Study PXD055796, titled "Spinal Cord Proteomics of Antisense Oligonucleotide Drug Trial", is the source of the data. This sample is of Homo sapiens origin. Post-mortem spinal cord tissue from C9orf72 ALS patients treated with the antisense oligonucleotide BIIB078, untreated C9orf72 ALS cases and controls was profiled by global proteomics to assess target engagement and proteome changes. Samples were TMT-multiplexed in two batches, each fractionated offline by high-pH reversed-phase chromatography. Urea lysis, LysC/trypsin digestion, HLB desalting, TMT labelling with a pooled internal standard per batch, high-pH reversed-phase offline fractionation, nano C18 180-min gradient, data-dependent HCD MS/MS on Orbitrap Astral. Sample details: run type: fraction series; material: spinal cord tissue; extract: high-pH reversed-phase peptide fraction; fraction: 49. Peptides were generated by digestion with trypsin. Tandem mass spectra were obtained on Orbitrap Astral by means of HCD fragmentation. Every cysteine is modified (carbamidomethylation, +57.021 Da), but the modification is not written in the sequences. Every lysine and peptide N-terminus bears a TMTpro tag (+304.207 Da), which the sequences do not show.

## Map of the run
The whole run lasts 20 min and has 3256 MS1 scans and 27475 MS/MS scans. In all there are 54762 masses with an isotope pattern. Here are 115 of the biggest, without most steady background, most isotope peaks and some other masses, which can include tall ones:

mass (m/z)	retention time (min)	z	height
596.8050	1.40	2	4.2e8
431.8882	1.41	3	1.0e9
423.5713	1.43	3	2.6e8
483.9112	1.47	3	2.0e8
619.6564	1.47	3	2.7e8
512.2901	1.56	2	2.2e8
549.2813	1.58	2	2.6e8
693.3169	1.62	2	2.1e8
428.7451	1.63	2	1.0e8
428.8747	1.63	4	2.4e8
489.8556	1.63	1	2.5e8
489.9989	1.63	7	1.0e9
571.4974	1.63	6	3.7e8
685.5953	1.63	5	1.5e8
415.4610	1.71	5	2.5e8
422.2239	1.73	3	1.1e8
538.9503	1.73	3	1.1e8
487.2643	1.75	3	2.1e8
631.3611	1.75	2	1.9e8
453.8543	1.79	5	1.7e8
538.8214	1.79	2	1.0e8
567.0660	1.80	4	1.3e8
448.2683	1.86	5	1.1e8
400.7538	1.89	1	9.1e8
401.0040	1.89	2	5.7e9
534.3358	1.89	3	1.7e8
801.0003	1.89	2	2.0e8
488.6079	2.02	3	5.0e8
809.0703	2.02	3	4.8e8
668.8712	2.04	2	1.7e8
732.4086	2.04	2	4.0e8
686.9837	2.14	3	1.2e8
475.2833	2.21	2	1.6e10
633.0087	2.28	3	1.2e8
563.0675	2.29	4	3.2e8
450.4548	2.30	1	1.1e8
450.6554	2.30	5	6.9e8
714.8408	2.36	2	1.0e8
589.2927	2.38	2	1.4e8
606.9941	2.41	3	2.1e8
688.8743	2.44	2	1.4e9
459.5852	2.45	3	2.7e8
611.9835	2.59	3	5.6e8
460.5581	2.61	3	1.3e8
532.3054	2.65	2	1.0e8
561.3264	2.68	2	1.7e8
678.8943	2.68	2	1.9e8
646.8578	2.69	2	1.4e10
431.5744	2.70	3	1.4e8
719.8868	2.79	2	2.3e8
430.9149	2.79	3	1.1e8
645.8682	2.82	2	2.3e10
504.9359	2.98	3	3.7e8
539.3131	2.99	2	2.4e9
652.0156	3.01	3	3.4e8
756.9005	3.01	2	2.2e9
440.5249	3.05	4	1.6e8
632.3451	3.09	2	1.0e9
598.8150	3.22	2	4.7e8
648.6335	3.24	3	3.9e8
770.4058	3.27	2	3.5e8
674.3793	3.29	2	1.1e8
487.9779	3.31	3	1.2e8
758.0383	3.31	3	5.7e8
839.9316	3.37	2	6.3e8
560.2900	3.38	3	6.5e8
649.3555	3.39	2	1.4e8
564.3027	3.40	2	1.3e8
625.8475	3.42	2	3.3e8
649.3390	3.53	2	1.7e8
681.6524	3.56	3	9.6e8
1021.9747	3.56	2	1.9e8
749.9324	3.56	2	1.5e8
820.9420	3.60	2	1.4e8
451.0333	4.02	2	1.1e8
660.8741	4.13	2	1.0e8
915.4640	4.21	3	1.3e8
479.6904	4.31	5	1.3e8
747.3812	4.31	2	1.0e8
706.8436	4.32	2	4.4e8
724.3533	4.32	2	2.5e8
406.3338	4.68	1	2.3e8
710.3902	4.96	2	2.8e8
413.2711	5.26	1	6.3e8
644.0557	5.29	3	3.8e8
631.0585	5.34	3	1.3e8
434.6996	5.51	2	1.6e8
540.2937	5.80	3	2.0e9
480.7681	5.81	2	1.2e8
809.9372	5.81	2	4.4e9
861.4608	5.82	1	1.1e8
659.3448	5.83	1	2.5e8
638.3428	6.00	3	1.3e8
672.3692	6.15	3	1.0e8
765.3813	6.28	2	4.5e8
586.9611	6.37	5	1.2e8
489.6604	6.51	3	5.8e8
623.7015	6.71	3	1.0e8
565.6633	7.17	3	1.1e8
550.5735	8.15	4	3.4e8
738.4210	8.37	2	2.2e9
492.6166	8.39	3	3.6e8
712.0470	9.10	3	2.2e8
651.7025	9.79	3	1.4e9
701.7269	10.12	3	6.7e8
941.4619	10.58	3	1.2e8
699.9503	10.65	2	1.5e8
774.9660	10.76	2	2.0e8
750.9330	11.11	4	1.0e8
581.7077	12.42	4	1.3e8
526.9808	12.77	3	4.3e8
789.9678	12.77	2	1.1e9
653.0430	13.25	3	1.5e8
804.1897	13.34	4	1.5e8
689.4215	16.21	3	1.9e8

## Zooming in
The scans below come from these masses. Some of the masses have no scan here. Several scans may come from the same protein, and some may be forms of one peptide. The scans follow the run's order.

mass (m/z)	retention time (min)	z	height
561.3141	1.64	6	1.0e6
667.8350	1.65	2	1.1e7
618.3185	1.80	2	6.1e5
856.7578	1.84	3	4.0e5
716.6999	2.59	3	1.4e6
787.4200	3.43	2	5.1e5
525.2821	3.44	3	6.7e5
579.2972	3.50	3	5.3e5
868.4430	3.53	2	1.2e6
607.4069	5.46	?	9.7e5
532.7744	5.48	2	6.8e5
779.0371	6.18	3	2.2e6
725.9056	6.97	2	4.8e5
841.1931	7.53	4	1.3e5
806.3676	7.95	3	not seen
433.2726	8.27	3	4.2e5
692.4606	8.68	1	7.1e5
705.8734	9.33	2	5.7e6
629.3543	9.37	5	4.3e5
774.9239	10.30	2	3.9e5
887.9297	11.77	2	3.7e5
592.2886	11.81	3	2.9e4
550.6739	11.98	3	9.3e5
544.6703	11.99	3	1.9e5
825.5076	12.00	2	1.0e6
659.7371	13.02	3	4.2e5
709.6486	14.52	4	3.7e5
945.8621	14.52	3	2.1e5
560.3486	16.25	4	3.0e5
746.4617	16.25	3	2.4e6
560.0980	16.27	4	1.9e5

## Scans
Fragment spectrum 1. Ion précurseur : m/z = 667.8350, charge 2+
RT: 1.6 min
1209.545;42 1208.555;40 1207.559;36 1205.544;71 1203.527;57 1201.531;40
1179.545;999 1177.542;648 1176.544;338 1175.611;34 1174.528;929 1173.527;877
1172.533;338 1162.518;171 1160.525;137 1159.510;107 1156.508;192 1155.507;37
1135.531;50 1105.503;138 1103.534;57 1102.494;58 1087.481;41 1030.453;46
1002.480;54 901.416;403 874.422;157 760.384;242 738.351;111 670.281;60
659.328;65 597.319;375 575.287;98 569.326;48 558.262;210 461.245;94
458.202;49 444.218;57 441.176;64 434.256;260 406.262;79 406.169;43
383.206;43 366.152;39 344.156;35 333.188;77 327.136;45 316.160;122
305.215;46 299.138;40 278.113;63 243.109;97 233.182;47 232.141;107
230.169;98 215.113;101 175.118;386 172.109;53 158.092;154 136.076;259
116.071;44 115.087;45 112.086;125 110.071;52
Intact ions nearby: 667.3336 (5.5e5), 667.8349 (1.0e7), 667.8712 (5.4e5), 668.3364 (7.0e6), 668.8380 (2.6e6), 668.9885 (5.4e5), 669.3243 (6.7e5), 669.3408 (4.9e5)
Peaks accounted for:
y1	175.118
y2	232.141
y3	333.188
y4	461.245
y5	575.287
y6	738.351
y7	901.416
b1	434.256
b2	597.319
b3	760.384
b4	874.422
b5	1002.480
b6	1103.534
y1-NH3	158.092
y2-NH3	215.113
y3-NH3	316.160
y4-NH3	444.218
y5-NH3	558.262
a1	406.262
a2	569.326
precursor-NH3(2+)	659.328
internal-NQT	344.156
internal-YNQ	406.169
internal-YYN	441.176
Imm-R-NH3	112.086
Imm-Y	136.076
cleaved tag	305.215
Best candidate: EYYNQTGR 99%
Source protein: Actin-related protein 10 (ACTR10, Q9NZ32)

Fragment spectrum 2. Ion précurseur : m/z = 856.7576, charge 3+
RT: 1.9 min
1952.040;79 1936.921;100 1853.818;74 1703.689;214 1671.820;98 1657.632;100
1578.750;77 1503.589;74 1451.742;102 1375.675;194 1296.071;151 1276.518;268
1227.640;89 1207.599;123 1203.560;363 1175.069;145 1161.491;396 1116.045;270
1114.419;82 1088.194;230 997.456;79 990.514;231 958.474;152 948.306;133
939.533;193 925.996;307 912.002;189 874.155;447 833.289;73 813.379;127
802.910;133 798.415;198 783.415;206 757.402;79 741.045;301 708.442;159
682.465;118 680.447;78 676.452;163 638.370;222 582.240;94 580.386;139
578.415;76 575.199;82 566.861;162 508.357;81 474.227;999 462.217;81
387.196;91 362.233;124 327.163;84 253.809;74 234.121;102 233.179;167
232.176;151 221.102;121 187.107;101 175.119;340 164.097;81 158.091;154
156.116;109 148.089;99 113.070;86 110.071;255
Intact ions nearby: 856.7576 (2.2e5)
Peaks accounted for:
y1	175.119
y3	387.196
y4	474.227
y11	1161.491
y12	1276.518
y16	1703.689
b13(2+)	925.996
b14(2+)	990.514
y1-NH3	158.091
y7-H2O	813.379
Best candidate: KGAPSQDDESGGIEDSPDR 85%
Source protein: Band 4.1-like protein 1 (EPB41L1, Q9H4G0)

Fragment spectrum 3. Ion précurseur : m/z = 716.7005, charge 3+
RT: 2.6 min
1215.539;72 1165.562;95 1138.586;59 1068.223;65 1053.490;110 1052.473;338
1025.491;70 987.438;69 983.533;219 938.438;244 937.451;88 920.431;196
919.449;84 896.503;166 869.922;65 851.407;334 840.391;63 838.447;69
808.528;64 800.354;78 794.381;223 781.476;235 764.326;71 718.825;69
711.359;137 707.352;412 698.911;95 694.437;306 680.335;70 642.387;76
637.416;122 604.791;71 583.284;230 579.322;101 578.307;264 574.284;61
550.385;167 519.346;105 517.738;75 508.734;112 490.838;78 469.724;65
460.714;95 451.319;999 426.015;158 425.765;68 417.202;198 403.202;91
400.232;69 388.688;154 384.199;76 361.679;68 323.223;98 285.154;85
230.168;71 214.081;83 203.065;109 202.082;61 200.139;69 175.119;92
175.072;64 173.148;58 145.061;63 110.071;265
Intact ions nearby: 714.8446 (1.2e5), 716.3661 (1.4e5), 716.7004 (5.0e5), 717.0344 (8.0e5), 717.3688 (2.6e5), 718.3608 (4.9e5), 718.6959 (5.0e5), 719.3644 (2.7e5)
Peaks accounted for:
y1	451.319
y2	550.385
y3	637.416
y4	694.437
y5	781.476
y6	896.503
y7	983.533
b3	578.307
b4	707.352
b5	794.381
b6	851.407
b7	938.438
b8	1052.473
b9	1165.562
b7-H2O	920.431
internal-SG	145.061
internal-SD-CO	175.072
internal-SN	202.082
internal-SD	203.065
Best candidate: TGN(deam)ESGSNLSDSGSVK 95%
Source protein: CAP-Gly domain-containing linker protein 2 (CLIP2, Q9UDT6)

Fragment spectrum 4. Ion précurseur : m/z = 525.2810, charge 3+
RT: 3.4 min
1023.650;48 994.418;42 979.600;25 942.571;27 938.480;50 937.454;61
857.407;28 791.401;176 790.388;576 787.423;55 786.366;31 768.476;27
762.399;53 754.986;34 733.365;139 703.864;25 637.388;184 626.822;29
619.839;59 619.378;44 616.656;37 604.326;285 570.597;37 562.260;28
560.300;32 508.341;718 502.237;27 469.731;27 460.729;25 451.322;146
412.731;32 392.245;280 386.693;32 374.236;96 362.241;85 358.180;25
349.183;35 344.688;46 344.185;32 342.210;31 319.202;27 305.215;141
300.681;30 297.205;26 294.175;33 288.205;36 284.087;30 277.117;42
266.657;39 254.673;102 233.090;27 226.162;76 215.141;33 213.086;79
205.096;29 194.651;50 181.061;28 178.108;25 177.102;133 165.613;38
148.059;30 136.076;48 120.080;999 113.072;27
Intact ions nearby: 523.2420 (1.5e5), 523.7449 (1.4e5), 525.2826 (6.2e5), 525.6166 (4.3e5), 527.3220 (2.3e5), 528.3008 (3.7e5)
Peaks accounted for:
y1	451.322
y1(2+)	226.162
y2	508.341
y2(2+)	254.673
y3	637.388
y3(2+)	319.202
b1	392.245
b3	604.326
b4	733.365
b5	790.388
b6	937.454
y3-H2O	619.378
y5-NH3(2+)	412.731
a5	762.399
precursor(2+)	787.423
internal-GF-CO	177.102
internal-GF	205.096
internal-PD	213.086
internal-FE	277.117
Imm-F	120.080
cleaved tag	305.215
Best candidate: SPDEGFEGK 99%
Source protein: Putative N-acetylated-alpha-linked acidic dipeptidase (FOLH1B, Q9HBA9) (or a close relative)

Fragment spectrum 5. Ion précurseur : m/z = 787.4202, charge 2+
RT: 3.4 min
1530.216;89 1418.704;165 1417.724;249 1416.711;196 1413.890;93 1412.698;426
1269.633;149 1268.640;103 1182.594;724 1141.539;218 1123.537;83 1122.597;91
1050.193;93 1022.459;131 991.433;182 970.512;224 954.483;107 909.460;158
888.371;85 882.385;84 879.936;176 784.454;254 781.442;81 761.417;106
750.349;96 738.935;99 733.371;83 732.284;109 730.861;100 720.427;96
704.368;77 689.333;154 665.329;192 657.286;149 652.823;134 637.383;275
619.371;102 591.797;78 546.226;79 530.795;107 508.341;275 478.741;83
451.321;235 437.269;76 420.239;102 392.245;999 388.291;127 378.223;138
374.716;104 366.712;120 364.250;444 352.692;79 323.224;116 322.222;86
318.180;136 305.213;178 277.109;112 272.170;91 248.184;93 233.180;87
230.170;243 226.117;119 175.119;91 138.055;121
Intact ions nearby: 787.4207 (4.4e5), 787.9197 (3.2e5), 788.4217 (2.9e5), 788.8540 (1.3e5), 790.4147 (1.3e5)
The same neutral mass as scan 4, at another charge and at about the same time. The peaks in common include scan 4's b1, b4, y1, y2 and y3.
Peaks accounted for:
y1	451.321
y2	508.341
y3	637.383
y4	784.454
y6	970.512
y8	1182.594
y8(2+)	591.797
b1	392.245
b4	733.371
b8	1123.537
y3-H2O	619.371
a1	364.250
cleaved tag	305.213
Best candidate: SPDEGFEGK 99%
Source protein: Putative N-acetylated-alpha-linked acidic dipeptidase (FOLH1B, Q9HBA9) (or a close relative)

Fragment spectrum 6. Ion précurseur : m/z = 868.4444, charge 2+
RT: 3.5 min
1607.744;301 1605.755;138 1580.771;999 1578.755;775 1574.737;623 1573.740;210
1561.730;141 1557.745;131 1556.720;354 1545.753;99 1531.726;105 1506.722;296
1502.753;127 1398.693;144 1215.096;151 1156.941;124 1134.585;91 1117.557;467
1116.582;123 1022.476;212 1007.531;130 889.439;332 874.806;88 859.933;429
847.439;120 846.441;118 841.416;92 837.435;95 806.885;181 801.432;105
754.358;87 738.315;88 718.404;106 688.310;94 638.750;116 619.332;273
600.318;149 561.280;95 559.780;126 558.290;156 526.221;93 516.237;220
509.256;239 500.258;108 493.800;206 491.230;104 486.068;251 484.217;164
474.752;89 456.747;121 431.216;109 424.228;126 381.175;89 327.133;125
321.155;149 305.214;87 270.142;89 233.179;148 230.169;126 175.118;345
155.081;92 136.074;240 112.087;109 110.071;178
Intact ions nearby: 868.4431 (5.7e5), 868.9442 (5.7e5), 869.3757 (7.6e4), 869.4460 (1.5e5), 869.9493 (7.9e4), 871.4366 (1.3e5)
Peaks accounted for:
y1	175.118
y7	889.439
y9	1117.557
b3	619.332
b4	718.404
b5	847.439
b8	1134.585
b10	1398.693
b11	1561.730
y2-NH3	321.155
y3-NH3	484.217
b8-H2O	1116.582
precursor-NH3(2+)	859.933
Imm-R-NH3	112.087
Imm-Y	136.074
cleaved tag	305.214
Best candidate: GQEVETSVTYYR 99%
Source protein: Cytochrome b5 type B (CYB5B, O43169)

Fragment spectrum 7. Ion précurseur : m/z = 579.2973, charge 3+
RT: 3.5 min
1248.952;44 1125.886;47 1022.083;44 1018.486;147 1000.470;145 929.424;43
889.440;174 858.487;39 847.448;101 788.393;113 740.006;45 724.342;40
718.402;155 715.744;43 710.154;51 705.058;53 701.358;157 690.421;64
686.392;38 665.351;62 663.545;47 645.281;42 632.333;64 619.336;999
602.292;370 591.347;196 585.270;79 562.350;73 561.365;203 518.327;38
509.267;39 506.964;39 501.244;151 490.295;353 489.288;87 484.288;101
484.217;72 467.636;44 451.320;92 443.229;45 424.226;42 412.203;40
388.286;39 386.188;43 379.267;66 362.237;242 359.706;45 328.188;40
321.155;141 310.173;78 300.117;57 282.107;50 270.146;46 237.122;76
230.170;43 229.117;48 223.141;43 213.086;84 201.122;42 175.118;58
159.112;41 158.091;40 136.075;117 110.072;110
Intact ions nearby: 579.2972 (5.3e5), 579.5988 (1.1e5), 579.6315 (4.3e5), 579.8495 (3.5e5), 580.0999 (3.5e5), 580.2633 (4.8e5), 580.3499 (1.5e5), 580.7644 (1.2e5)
Same neutral mass as scan 6, in a different charge state and at about the same time. The peaks in common include that scan's b3, b4, b5, y1 and y7.
Peaks accounted for:
y1	175.118
y3	501.244
y4	602.292
y5	701.358
y6	788.393
y7	889.440
y8	1018.486
b1	362.237
b2	490.295
b3	619.336
b4	718.402
b5	847.448
y1-NH3	158.091
y2-NH3	321.155
y3-NH3	484.217
y4-NH3	585.270
y6-NH3(2+)	386.188
y8-H2O	1000.470
a3	591.347
internal-VT	201.122
internal-EV	229.117
Imm-Y	136.075
Best candidate: GQEVETSVTYYR 99%
Source protein: Cytochrome b5 type B (CYB5B, O43169)

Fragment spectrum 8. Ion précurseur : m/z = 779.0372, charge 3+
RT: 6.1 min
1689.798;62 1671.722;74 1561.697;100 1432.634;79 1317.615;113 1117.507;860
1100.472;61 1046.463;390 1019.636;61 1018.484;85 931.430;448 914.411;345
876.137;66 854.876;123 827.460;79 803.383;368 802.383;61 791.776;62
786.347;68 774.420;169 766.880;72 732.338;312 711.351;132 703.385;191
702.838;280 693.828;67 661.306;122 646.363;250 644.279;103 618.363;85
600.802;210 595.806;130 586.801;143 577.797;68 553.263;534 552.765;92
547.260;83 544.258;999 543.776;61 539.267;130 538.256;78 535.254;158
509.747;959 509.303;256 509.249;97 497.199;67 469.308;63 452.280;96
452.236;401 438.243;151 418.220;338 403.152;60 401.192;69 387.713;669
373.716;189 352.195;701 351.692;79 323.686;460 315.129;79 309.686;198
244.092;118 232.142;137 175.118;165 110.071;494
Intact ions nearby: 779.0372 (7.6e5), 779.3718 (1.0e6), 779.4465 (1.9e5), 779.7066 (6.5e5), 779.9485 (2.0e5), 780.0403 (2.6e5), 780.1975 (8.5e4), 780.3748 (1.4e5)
Peaks accounted for:
y1	175.118
y2	232.142
y3	418.220
y4	547.260
y5	661.306
y6	732.338
y7	803.383
y8	931.430
y9	1046.463
y10	1117.507
y12	1317.615
y13	1432.634
y14	1561.697
b1	452.280
b2	509.303
b3	646.363
b3(2+)	323.686
b4	703.385
b4(2+)	352.195
b5	774.420
b5(2+)	387.713
b6(2+)	452.236
b7	1018.484
b7(2+)	509.747
b8(2+)	553.263
b11(2+)	702.838
b12(2+)	766.880
b13(2+)	802.383
y3-NH3	401.192
y5-NH3	644.279
y7-NH3	786.347
y8-NH3	914.411
y10-NH3	1100.472
y16-H2O	1671.722
b8-H2O(2+)	544.258
b9-H2O(2+)	600.802
b11-H2O(2+)	693.828
a3	618.363
internal-DQ	244.092
internal-ADQ	315.129
Imm-H	110.071
Best candidate: FGHGAEDSLADQAANEWGR 99%
Source protein: Serum amyloid A-1 protein (SAA1, P0DJI8)

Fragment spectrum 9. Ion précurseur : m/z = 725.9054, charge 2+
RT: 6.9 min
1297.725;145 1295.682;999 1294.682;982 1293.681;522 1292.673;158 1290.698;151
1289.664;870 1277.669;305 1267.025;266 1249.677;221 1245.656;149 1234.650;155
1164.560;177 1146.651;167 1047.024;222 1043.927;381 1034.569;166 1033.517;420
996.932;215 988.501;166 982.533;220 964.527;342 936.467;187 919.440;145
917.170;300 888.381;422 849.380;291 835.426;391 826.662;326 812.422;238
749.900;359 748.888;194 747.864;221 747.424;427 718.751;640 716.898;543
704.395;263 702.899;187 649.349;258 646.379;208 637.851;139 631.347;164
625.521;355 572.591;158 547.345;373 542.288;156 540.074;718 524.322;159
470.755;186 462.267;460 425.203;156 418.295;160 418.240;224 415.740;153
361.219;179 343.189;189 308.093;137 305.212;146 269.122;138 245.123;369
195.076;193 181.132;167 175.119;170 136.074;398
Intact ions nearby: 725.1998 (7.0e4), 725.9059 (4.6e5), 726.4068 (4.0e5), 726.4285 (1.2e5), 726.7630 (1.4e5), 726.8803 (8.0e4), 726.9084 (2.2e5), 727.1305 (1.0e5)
Peaks accounted for:
y1	175.119
y3	361.219
y4	462.267
y6	704.395
y9	1033.517
b1	418.295
b2	547.345
b4	747.424
y2-NH3	245.123
precursor-H2O(2+)	716.898
cleaved tag	305.212
Best candidate: LEAELETVSR 99%
Source protein: CAP-Gly domain-containing linker protein 2 (CLIP2, Q9UDT6)

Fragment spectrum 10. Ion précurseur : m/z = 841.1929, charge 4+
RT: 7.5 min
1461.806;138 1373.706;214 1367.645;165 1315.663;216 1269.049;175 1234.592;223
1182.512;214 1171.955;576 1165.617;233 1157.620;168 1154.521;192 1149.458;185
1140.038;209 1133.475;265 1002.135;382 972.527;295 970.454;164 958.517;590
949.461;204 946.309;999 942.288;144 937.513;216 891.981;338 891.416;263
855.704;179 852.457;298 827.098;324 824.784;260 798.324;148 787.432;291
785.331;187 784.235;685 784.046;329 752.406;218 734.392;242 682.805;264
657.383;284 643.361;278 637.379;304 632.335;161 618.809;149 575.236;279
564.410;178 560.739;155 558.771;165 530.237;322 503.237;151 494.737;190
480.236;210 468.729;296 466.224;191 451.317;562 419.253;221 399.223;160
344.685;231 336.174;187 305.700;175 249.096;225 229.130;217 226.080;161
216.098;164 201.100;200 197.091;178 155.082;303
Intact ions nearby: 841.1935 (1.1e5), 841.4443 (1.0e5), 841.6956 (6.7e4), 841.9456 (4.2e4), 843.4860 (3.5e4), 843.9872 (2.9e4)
Peaks accounted for:
y1	451.317
y3	637.379
y4	752.406
y6(2+)	657.383
y8(2+)	787.432
y11(2+)	958.517
b1	419.253
b7	949.461
b10	1234.592
y4-H2O	734.392
b11-H2O	1315.663
internal-TGG	216.098
Best candidate: NETGGGEGVEVLVNEPYEKDGEK 90%
Source protein: Phosphatidylinositol transfer protein alpha isoform (PITPNA, Q00169)

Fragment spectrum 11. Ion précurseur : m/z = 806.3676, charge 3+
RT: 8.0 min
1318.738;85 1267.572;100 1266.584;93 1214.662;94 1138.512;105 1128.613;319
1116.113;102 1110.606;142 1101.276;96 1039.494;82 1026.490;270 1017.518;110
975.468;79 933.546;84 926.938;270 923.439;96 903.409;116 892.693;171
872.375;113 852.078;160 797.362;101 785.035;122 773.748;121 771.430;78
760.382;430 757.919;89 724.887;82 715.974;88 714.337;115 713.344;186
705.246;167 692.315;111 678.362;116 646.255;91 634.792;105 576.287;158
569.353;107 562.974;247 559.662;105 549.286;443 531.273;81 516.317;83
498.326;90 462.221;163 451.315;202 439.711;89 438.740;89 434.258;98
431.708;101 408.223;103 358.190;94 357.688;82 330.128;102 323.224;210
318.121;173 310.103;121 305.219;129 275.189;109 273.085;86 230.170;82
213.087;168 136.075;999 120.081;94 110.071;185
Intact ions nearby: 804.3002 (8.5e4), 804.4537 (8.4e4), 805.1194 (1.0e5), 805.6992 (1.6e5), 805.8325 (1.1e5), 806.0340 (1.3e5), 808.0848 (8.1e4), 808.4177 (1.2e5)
Peaks accounted for:
y4	576.287
b1	434.258
b2	549.286
b4	760.382
b5	923.439
y2-NH3	318.121
y10-CH4SO	1266.584
b2-H2O	531.273
Imm-Y	136.075
Best candidate: EDPNYYSYLEM(ox)DLQCR at M+1 45%
Source protein: Plexin-B2 (PLXNB2, O15031), if the peptide is right

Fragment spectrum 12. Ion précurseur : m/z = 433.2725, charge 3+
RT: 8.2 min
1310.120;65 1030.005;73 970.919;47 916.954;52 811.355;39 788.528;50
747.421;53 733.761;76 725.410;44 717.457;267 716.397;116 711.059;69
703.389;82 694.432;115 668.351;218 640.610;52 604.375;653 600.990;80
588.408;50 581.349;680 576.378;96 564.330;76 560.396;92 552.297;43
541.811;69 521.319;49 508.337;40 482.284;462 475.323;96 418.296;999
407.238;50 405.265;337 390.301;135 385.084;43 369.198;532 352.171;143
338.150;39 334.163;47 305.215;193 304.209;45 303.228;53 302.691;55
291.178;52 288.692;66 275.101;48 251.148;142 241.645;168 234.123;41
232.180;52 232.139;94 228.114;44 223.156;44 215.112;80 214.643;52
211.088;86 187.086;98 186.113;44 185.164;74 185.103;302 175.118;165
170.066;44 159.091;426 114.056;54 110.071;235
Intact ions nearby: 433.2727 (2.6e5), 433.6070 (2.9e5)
Peaks accounted for:
y1	175.118
y2	232.139
y3	369.198
y3(2+)	185.103
y4	482.284
y4(2+)	241.645
y5	581.349
y5(2+)	291.178
y6	694.432
b1	418.296
b2	604.375
b3	717.457
y2-NH3	215.112
y3-NH3	352.171
a1	390.301
a2	576.378
internal-IH-CO	223.156
internal-IH	251.148
internal-VIHG	407.238
Imm-H	110.071
Imm-W	159.091
cleaved tag	305.215
Best candidate: LWLVIHGR 99%
Source protein: Cytochrome b5 type B (CYB5B, O43169)

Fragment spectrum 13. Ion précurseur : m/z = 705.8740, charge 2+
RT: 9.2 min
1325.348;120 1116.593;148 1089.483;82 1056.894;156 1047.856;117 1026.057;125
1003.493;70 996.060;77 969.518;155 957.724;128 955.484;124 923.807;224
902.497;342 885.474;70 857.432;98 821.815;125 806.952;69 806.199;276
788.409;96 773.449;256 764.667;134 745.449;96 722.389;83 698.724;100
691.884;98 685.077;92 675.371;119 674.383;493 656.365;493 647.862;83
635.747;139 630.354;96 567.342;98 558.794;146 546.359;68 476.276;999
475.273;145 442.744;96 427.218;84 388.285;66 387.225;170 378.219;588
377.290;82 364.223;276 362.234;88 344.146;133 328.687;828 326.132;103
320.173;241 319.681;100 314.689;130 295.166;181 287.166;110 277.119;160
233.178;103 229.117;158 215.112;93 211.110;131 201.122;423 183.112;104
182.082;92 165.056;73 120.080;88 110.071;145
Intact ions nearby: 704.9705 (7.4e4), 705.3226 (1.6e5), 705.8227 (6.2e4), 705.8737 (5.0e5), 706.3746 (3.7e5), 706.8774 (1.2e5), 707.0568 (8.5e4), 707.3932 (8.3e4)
Peaks accounted for:
y1	182.082
y2	295.166
b1	362.234
b2	476.276
b4	674.383
b5	773.449
b6	902.497
b8	1116.593
b4-H2O	656.365
b6-NH3	885.474
internal-EVD	344.146
internal-PTVE	427.218
Best candidate: GNPTVEVDLY 99%
Source protein: Gamma-enolase (ENO2, P09104)

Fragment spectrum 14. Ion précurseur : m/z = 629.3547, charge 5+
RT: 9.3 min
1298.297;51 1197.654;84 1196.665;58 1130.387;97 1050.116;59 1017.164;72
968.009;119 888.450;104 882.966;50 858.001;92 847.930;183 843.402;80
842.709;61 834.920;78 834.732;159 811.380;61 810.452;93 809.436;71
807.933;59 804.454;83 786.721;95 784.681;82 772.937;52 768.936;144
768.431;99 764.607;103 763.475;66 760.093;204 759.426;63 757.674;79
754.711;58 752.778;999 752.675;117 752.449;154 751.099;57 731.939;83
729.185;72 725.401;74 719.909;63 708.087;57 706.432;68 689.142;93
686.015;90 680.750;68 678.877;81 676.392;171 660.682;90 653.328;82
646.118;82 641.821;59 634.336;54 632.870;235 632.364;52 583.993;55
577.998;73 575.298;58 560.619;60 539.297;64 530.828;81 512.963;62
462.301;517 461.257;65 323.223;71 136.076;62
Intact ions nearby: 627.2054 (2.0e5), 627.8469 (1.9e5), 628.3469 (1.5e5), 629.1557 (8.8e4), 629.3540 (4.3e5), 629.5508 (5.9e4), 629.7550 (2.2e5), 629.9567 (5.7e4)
Peaks accounted for:
y6(2+)	530.828
y8(2+)	676.392
y9(2+)	719.909
y10(2+)	768.431
y12(2+)	882.966
b2(2+)	462.301
b5(2+)	632.870
y10-H2O(2+)	759.426
Imm-Y	136.076
y10(2+) M+1	768.936
Best candidate: WKPPM(ox)IDNPSYQGIWKPR at M+1 65% / WKP(ox)PMIDNPSYQGIWKPR at M+1 10% / WKPP(ox)MIDNPSYQGIWKPR at M+1 10%
Localization is not certain.
Source protein: Calnexin (CANX, P27824)

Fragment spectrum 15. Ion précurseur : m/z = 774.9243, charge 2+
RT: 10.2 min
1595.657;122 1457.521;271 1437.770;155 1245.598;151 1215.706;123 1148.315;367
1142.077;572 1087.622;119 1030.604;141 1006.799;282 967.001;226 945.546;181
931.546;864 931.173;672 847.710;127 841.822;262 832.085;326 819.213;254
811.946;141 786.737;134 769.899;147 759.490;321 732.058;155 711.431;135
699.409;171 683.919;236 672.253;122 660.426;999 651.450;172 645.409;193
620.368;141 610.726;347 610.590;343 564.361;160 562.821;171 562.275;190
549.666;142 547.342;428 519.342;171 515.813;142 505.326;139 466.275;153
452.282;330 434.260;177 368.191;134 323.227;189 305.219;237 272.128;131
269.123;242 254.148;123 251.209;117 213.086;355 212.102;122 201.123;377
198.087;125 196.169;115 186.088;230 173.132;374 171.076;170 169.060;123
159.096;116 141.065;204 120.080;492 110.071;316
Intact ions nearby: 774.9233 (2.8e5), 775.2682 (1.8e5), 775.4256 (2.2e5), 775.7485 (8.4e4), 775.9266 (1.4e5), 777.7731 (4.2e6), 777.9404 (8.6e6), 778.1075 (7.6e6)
Peaks accounted for:
b1	434.260
b2	547.342
b3	660.426
b4	759.490
b6	931.546
b7	1030.604
b8	1087.622
b9	1215.706
a2	519.342
Best candidate: EILVGDVGQTVD 99%
Source protein: Cofilin-1 (CFL1, P23528)

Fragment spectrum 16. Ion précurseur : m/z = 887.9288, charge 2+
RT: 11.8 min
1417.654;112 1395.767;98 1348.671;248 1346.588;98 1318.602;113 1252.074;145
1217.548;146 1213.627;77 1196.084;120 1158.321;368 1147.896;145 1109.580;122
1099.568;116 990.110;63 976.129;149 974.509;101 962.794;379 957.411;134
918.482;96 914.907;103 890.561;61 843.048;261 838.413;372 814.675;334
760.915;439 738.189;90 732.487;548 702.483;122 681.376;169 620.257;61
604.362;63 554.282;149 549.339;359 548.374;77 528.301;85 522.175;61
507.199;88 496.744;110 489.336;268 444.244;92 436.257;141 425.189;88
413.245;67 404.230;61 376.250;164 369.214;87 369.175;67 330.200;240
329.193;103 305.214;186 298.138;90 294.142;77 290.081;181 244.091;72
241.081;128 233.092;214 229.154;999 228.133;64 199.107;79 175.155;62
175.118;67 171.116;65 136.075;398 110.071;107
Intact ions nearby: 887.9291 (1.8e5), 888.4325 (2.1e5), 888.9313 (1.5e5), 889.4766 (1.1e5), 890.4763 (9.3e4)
Peaks accounted for:
y2	229.154
y3	330.200
b1	436.257
b2	549.339
b4	838.413
b7	1217.548
b8	1346.588
a3	681.376
a8	1318.602
Imm-Y	136.075
cleaved tag	305.214
Best candidate: MICEYSEEVTPI 99%
Source protein: Importin-7 (IPO7, O95373)

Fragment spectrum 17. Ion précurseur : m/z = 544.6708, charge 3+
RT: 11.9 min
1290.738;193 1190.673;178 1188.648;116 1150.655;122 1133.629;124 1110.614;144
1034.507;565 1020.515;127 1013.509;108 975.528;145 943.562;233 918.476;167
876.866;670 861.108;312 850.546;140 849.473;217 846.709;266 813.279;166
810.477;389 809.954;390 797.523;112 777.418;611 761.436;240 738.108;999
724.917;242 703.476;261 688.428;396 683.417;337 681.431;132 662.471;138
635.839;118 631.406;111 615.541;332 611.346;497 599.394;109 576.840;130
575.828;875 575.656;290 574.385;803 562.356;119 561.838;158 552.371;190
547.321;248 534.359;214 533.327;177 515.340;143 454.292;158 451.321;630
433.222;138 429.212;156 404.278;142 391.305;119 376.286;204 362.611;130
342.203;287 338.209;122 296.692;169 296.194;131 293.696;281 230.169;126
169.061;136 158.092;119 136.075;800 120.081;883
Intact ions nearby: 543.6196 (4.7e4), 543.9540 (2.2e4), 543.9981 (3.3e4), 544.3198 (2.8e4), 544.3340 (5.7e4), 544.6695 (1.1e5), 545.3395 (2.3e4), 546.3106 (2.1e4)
Peaks accounted for:
y1	451.321
y2	534.359
y3	681.431
b1	404.278
b3	574.385
b5	850.546
a1	376.286
Imm-F	120.081
Imm-Y	136.075
Best candidate: VLGIYTFT(-h2o)K 50% / VLGIYT(-h2o)FTK 15%
Localization is not certain.
Source protein: E3 ubiquitin-protein ligase UBR4 (UBR4, Q5T4S7), if the peptide is right

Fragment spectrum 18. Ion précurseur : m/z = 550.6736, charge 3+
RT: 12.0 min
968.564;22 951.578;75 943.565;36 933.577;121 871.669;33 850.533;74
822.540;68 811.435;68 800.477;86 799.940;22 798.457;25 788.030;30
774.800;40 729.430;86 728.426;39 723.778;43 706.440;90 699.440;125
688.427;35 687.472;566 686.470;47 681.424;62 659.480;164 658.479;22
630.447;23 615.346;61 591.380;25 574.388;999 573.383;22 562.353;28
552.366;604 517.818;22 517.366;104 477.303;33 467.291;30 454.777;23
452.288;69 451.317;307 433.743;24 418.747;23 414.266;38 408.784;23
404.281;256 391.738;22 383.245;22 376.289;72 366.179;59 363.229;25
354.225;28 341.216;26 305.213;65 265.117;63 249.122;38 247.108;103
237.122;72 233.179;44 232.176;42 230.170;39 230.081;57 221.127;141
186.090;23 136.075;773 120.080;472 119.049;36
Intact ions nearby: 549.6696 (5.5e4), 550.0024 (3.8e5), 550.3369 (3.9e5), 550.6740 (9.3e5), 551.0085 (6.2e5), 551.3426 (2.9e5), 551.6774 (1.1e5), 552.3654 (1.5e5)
Peaks accounted for:
y1	451.317
y2	552.366
y3	699.440
y4	800.477
b1	404.281
b2	517.366
b3	574.388
b4	687.472
b5	850.533
b6	951.578
y3-H2O	681.424
y3-H2O(2+)	341.216
y4-H2O(2+)	391.738
b6-H2O	933.577
a1	376.289
a4	659.480
a5	822.540
internal-TF-CO	221.127
internal-YT-CO	237.122
internal-YT-H2O	247.108
internal-TF	249.122
internal-YT	265.117
Imm-F	120.080
Imm-Y	136.075
cleaved tag	305.213
Best candidate: VLGIYTFTK 99%
Source protein: E3 ubiquitin-protein ligase UBR4 (UBR4, Q5T4S7)

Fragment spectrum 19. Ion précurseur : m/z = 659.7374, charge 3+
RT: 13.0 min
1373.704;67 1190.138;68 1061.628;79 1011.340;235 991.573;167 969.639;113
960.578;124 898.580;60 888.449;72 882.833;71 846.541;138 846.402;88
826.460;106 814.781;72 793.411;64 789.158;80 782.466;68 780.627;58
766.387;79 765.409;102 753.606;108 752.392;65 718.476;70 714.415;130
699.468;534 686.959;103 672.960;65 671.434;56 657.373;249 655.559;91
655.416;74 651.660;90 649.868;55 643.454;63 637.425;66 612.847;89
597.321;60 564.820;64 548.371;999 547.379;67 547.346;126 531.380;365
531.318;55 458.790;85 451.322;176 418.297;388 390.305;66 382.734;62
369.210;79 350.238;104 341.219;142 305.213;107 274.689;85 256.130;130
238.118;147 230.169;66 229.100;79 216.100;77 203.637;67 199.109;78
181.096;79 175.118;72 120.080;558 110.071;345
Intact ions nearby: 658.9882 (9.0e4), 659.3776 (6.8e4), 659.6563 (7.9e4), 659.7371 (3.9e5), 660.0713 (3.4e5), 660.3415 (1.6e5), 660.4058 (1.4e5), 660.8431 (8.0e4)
Peaks accounted for:
y1	451.322
y2	548.371
y2(2+)	274.689
y4	718.476
y6(2+)	458.790
b1	418.297
b2	531.380
b4	699.468
b5	846.541
b6	960.578
b7	1061.628
a1	390.305
internal-TP-H2O	181.096
internal-TP	199.109
internal-PTG-H2O	238.118
internal-PTG	256.130
internal-PTGI	369.210
Imm-F	120.080
cleaved tag	305.213
Best candidate: LLPAFNTPTGIPK 99%
Source protein: Mannosyl-oligosaccharide 1,2-alpha-mannosidase IC (MAN1C1, Q9NR34)

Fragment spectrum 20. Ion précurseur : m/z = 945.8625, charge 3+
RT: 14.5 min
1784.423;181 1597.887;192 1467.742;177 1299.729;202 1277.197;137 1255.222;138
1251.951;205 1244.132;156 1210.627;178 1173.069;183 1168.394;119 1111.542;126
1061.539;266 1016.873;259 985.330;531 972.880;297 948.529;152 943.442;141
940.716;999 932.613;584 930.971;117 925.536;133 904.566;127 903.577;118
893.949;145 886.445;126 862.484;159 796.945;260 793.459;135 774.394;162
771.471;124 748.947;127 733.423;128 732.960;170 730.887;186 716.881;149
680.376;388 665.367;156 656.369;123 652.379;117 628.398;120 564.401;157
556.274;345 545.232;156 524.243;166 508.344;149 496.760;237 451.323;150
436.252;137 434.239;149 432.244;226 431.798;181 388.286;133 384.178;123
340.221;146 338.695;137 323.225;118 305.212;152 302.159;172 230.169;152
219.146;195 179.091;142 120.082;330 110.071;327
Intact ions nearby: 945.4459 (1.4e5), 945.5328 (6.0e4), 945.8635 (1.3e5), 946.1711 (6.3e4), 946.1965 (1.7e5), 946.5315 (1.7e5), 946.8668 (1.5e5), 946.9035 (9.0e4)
Peaks accounted for:
y1	451.323
y2	564.401
y6	932.613
b1	436.252
b3	680.376
b7	1111.542
b8	1210.627
b10(2+)	730.887
b11(2+)	774.394
b13-H2O(2+)	893.949
a3	652.379
Imm-H	110.071
cleaved tag	305.212
Best candidate: MMITSQDVLHSWAVPTLGLK 90%
Source protein: Cytochrome c oxidase subunit 2 (MT-CO2, P00403)

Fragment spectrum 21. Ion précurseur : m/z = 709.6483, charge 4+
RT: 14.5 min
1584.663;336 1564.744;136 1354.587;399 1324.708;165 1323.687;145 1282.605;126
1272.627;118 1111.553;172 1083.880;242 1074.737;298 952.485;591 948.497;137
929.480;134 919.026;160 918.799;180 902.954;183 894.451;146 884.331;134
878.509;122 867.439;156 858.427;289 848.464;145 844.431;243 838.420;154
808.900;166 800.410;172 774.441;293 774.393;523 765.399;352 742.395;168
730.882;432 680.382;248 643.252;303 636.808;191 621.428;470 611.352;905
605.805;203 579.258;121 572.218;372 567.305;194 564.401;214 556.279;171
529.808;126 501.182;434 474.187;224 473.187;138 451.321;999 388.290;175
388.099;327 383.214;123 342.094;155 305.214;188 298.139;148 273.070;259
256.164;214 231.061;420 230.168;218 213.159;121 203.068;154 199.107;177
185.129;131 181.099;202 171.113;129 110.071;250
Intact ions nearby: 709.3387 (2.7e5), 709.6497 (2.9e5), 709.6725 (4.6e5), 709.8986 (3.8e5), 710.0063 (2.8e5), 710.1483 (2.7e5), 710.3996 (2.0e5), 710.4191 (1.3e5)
The same neutral mass as scan 20, at another charge and at about the same time. Shared peaks include scan 20's b3, b7, b10(2+), b11(2+), y1 and y2.
Peaks accounted for:
y1	451.321
y2	564.401
y3	621.428
b2	567.305
b3	680.382
b7	1111.553
b9	1323.687
b10(2+)	730.882
b11(2+)	774.393
b12(2+)	867.439
b13(2+)	902.954
b14(2+)	952.485
b11-H2O(2+)	765.399
b12-H2O(2+)	858.427
b13-NH3(2+)	894.451
Imm-H	110.071
cleaved tag	305.214
Best candidate: MMITSQDVLHSWAVPTLGLK 99%
Source protein: Cytochrome c oxidase subunit 2 (MT-CO2, P00403)

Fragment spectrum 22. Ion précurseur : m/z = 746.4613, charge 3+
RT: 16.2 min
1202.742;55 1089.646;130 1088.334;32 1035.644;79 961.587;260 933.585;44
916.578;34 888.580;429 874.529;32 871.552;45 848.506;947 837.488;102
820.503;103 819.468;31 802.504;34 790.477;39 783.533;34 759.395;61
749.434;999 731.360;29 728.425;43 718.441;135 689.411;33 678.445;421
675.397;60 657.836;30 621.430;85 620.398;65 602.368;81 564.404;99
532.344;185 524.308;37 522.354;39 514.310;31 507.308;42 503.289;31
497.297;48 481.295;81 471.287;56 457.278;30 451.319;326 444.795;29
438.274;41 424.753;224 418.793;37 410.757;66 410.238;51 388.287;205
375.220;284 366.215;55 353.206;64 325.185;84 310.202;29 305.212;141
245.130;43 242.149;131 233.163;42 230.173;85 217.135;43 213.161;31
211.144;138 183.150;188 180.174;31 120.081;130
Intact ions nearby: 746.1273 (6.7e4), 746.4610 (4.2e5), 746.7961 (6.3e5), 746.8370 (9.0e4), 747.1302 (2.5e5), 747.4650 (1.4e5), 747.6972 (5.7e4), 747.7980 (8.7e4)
Peaks accounted for:
y1	451.319
y2	564.404
y3	678.445
y5	888.580
y5(2+)	444.795
y6	1035.644
b2	507.308
b3	620.398
b4	749.434
b5	848.506
b6	961.587
b7	1089.646
b8	1202.742
y5-NH3	871.552
a5	820.503
internal-PI-CO	183.150
internal-PI	211.144
internal-VL	213.161
internal-FP-CO	217.135
internal-LQ	242.149
internal-FP	245.130
internal-PIN	325.185
Imm-F	120.081
cleaved tag	305.212
Best candidate: TTLEVLQLFPINIK 99%
Source protein: E3 ubiquitin-protein ligase UBR4 (UBR4, Q5T4S7)

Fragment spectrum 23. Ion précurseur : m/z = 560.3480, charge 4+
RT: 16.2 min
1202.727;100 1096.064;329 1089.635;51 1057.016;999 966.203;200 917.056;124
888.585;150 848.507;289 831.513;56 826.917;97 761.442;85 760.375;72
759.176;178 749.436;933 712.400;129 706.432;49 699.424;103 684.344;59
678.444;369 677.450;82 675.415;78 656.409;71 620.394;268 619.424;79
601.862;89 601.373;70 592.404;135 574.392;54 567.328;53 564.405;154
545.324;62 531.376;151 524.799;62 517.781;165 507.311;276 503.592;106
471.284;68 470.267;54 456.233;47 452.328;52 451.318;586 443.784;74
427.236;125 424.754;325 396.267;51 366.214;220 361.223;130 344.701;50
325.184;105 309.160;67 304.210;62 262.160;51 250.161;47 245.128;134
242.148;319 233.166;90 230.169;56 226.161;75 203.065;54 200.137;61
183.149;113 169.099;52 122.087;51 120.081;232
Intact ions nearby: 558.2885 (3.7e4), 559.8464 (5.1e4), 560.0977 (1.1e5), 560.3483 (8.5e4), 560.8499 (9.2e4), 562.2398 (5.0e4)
Peaks accounted for:
y1	451.318
y1(2+)	226.161
y2	564.405
y3	678.444
y4(2+)	396.267
y5	888.585
b2	507.311
b3	620.394
b4	749.436
b5	848.507
b7	1089.635
b8	1202.727
a3	592.404
internal-PIN	325.184
Imm-F	120.081
Best candidate: TTLEVLQLFPINIK at M+1 99%
Source protein: E3 ubiquitin-protein ligase UBR4 (UBR4, Q5T4S7)

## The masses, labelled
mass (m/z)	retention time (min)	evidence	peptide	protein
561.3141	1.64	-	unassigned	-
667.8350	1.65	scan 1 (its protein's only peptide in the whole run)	EYYNQTGR	ACTR10 (rests on one peptide)
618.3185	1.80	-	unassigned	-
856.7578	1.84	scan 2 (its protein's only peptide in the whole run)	KGAPSQDDESGGIEDSPDR	EPB41L1 (rests on one peptide)
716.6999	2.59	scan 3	TGN(deam)ESGSNLSDSGSVK	CLIP2
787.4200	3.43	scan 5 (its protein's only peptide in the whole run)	SPDEGFEGK	FOLH1B (or a close relative) (rests on one peptide)
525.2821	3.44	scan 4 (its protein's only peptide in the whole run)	SPDEGFEGK	FOLH1B (or a close relative) (rests on one peptide)
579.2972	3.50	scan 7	GQEVETSVTYYR	CYB5B
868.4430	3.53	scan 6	GQEVETSVTYYR	CYB5B
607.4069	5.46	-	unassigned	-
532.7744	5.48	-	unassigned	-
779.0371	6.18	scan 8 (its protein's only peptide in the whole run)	FGHGAEDSLADQAANEWGR	SAA1 (rests on one peptide)
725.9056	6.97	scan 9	LEAELETVSR	CLIP2
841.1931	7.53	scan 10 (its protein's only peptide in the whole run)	NETGGGEGVEVLVNEPYEKDGEK	PITPNA (rests on one peptide)
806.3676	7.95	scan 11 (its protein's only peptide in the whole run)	EDPNYYSYLEM(ox)DLQCR at M+1 (only a guess)	PLXNB2, if the peptide is right (rests on one peptide)
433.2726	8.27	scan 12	LWLVIHGR	CYB5B
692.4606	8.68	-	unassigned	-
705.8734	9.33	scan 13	GNPTVEVDLY	ENO2
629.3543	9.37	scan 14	WKPPM(ox)IDNPSYQGIWKPR at M+1 (site uncertain)	CANX
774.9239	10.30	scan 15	EILVGDVGQTVD	CFL1
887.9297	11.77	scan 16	MICEYSEEVTPI	IPO7
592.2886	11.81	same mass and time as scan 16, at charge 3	MICEYSEEVTPI	IPO7
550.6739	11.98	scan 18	VLGIYTFTK	UBR4
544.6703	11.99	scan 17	VLGIYTFT(-h2o)K (only a guess)	UBR4, if the peptide is right
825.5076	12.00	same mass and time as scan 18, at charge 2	VLGIYTFTK	UBR4
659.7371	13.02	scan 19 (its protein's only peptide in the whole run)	LLPAFNTPTGIPK	MAN1C1 (rests on one peptide)
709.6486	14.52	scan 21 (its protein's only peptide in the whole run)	MMITSQDVLHSWAVPTLGLK	MT-CO2 (rests on one peptide)
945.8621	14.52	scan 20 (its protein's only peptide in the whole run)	MMITSQDVLHSWAVPTLGLK	MT-CO2 (rests on one peptide)
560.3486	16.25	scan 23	TTLEVLQLFPINIK at M+1	UBR4
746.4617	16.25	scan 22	TTLEVLQLFPINIK	UBR4
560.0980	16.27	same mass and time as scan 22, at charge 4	TTLEVLQLFPINIK	UBR4

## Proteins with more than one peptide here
- Scans 3 and 9: 2 peptides of CAP-Gly domain-containing linker protein 2 (CLIP2, Q9UDT6). These scans cover residues 198-213 and 877-886 of its 1046 residues.
- Scans 6, 7 and 12: 2 peptides of Cytochrome b5 type B (CYB5B, O43169). These scans cover residues 17-28 and 41-48 of its 150 residues.
- Scans 18, 22 and 23: 2 peptides of E3 ubiquitin-protein ligase UBR4 (UBR4, Q5T4S7). These scans cover residues 2139-2152 and 4852-4860 of its 5183 residues. Scan 17 may belong here too.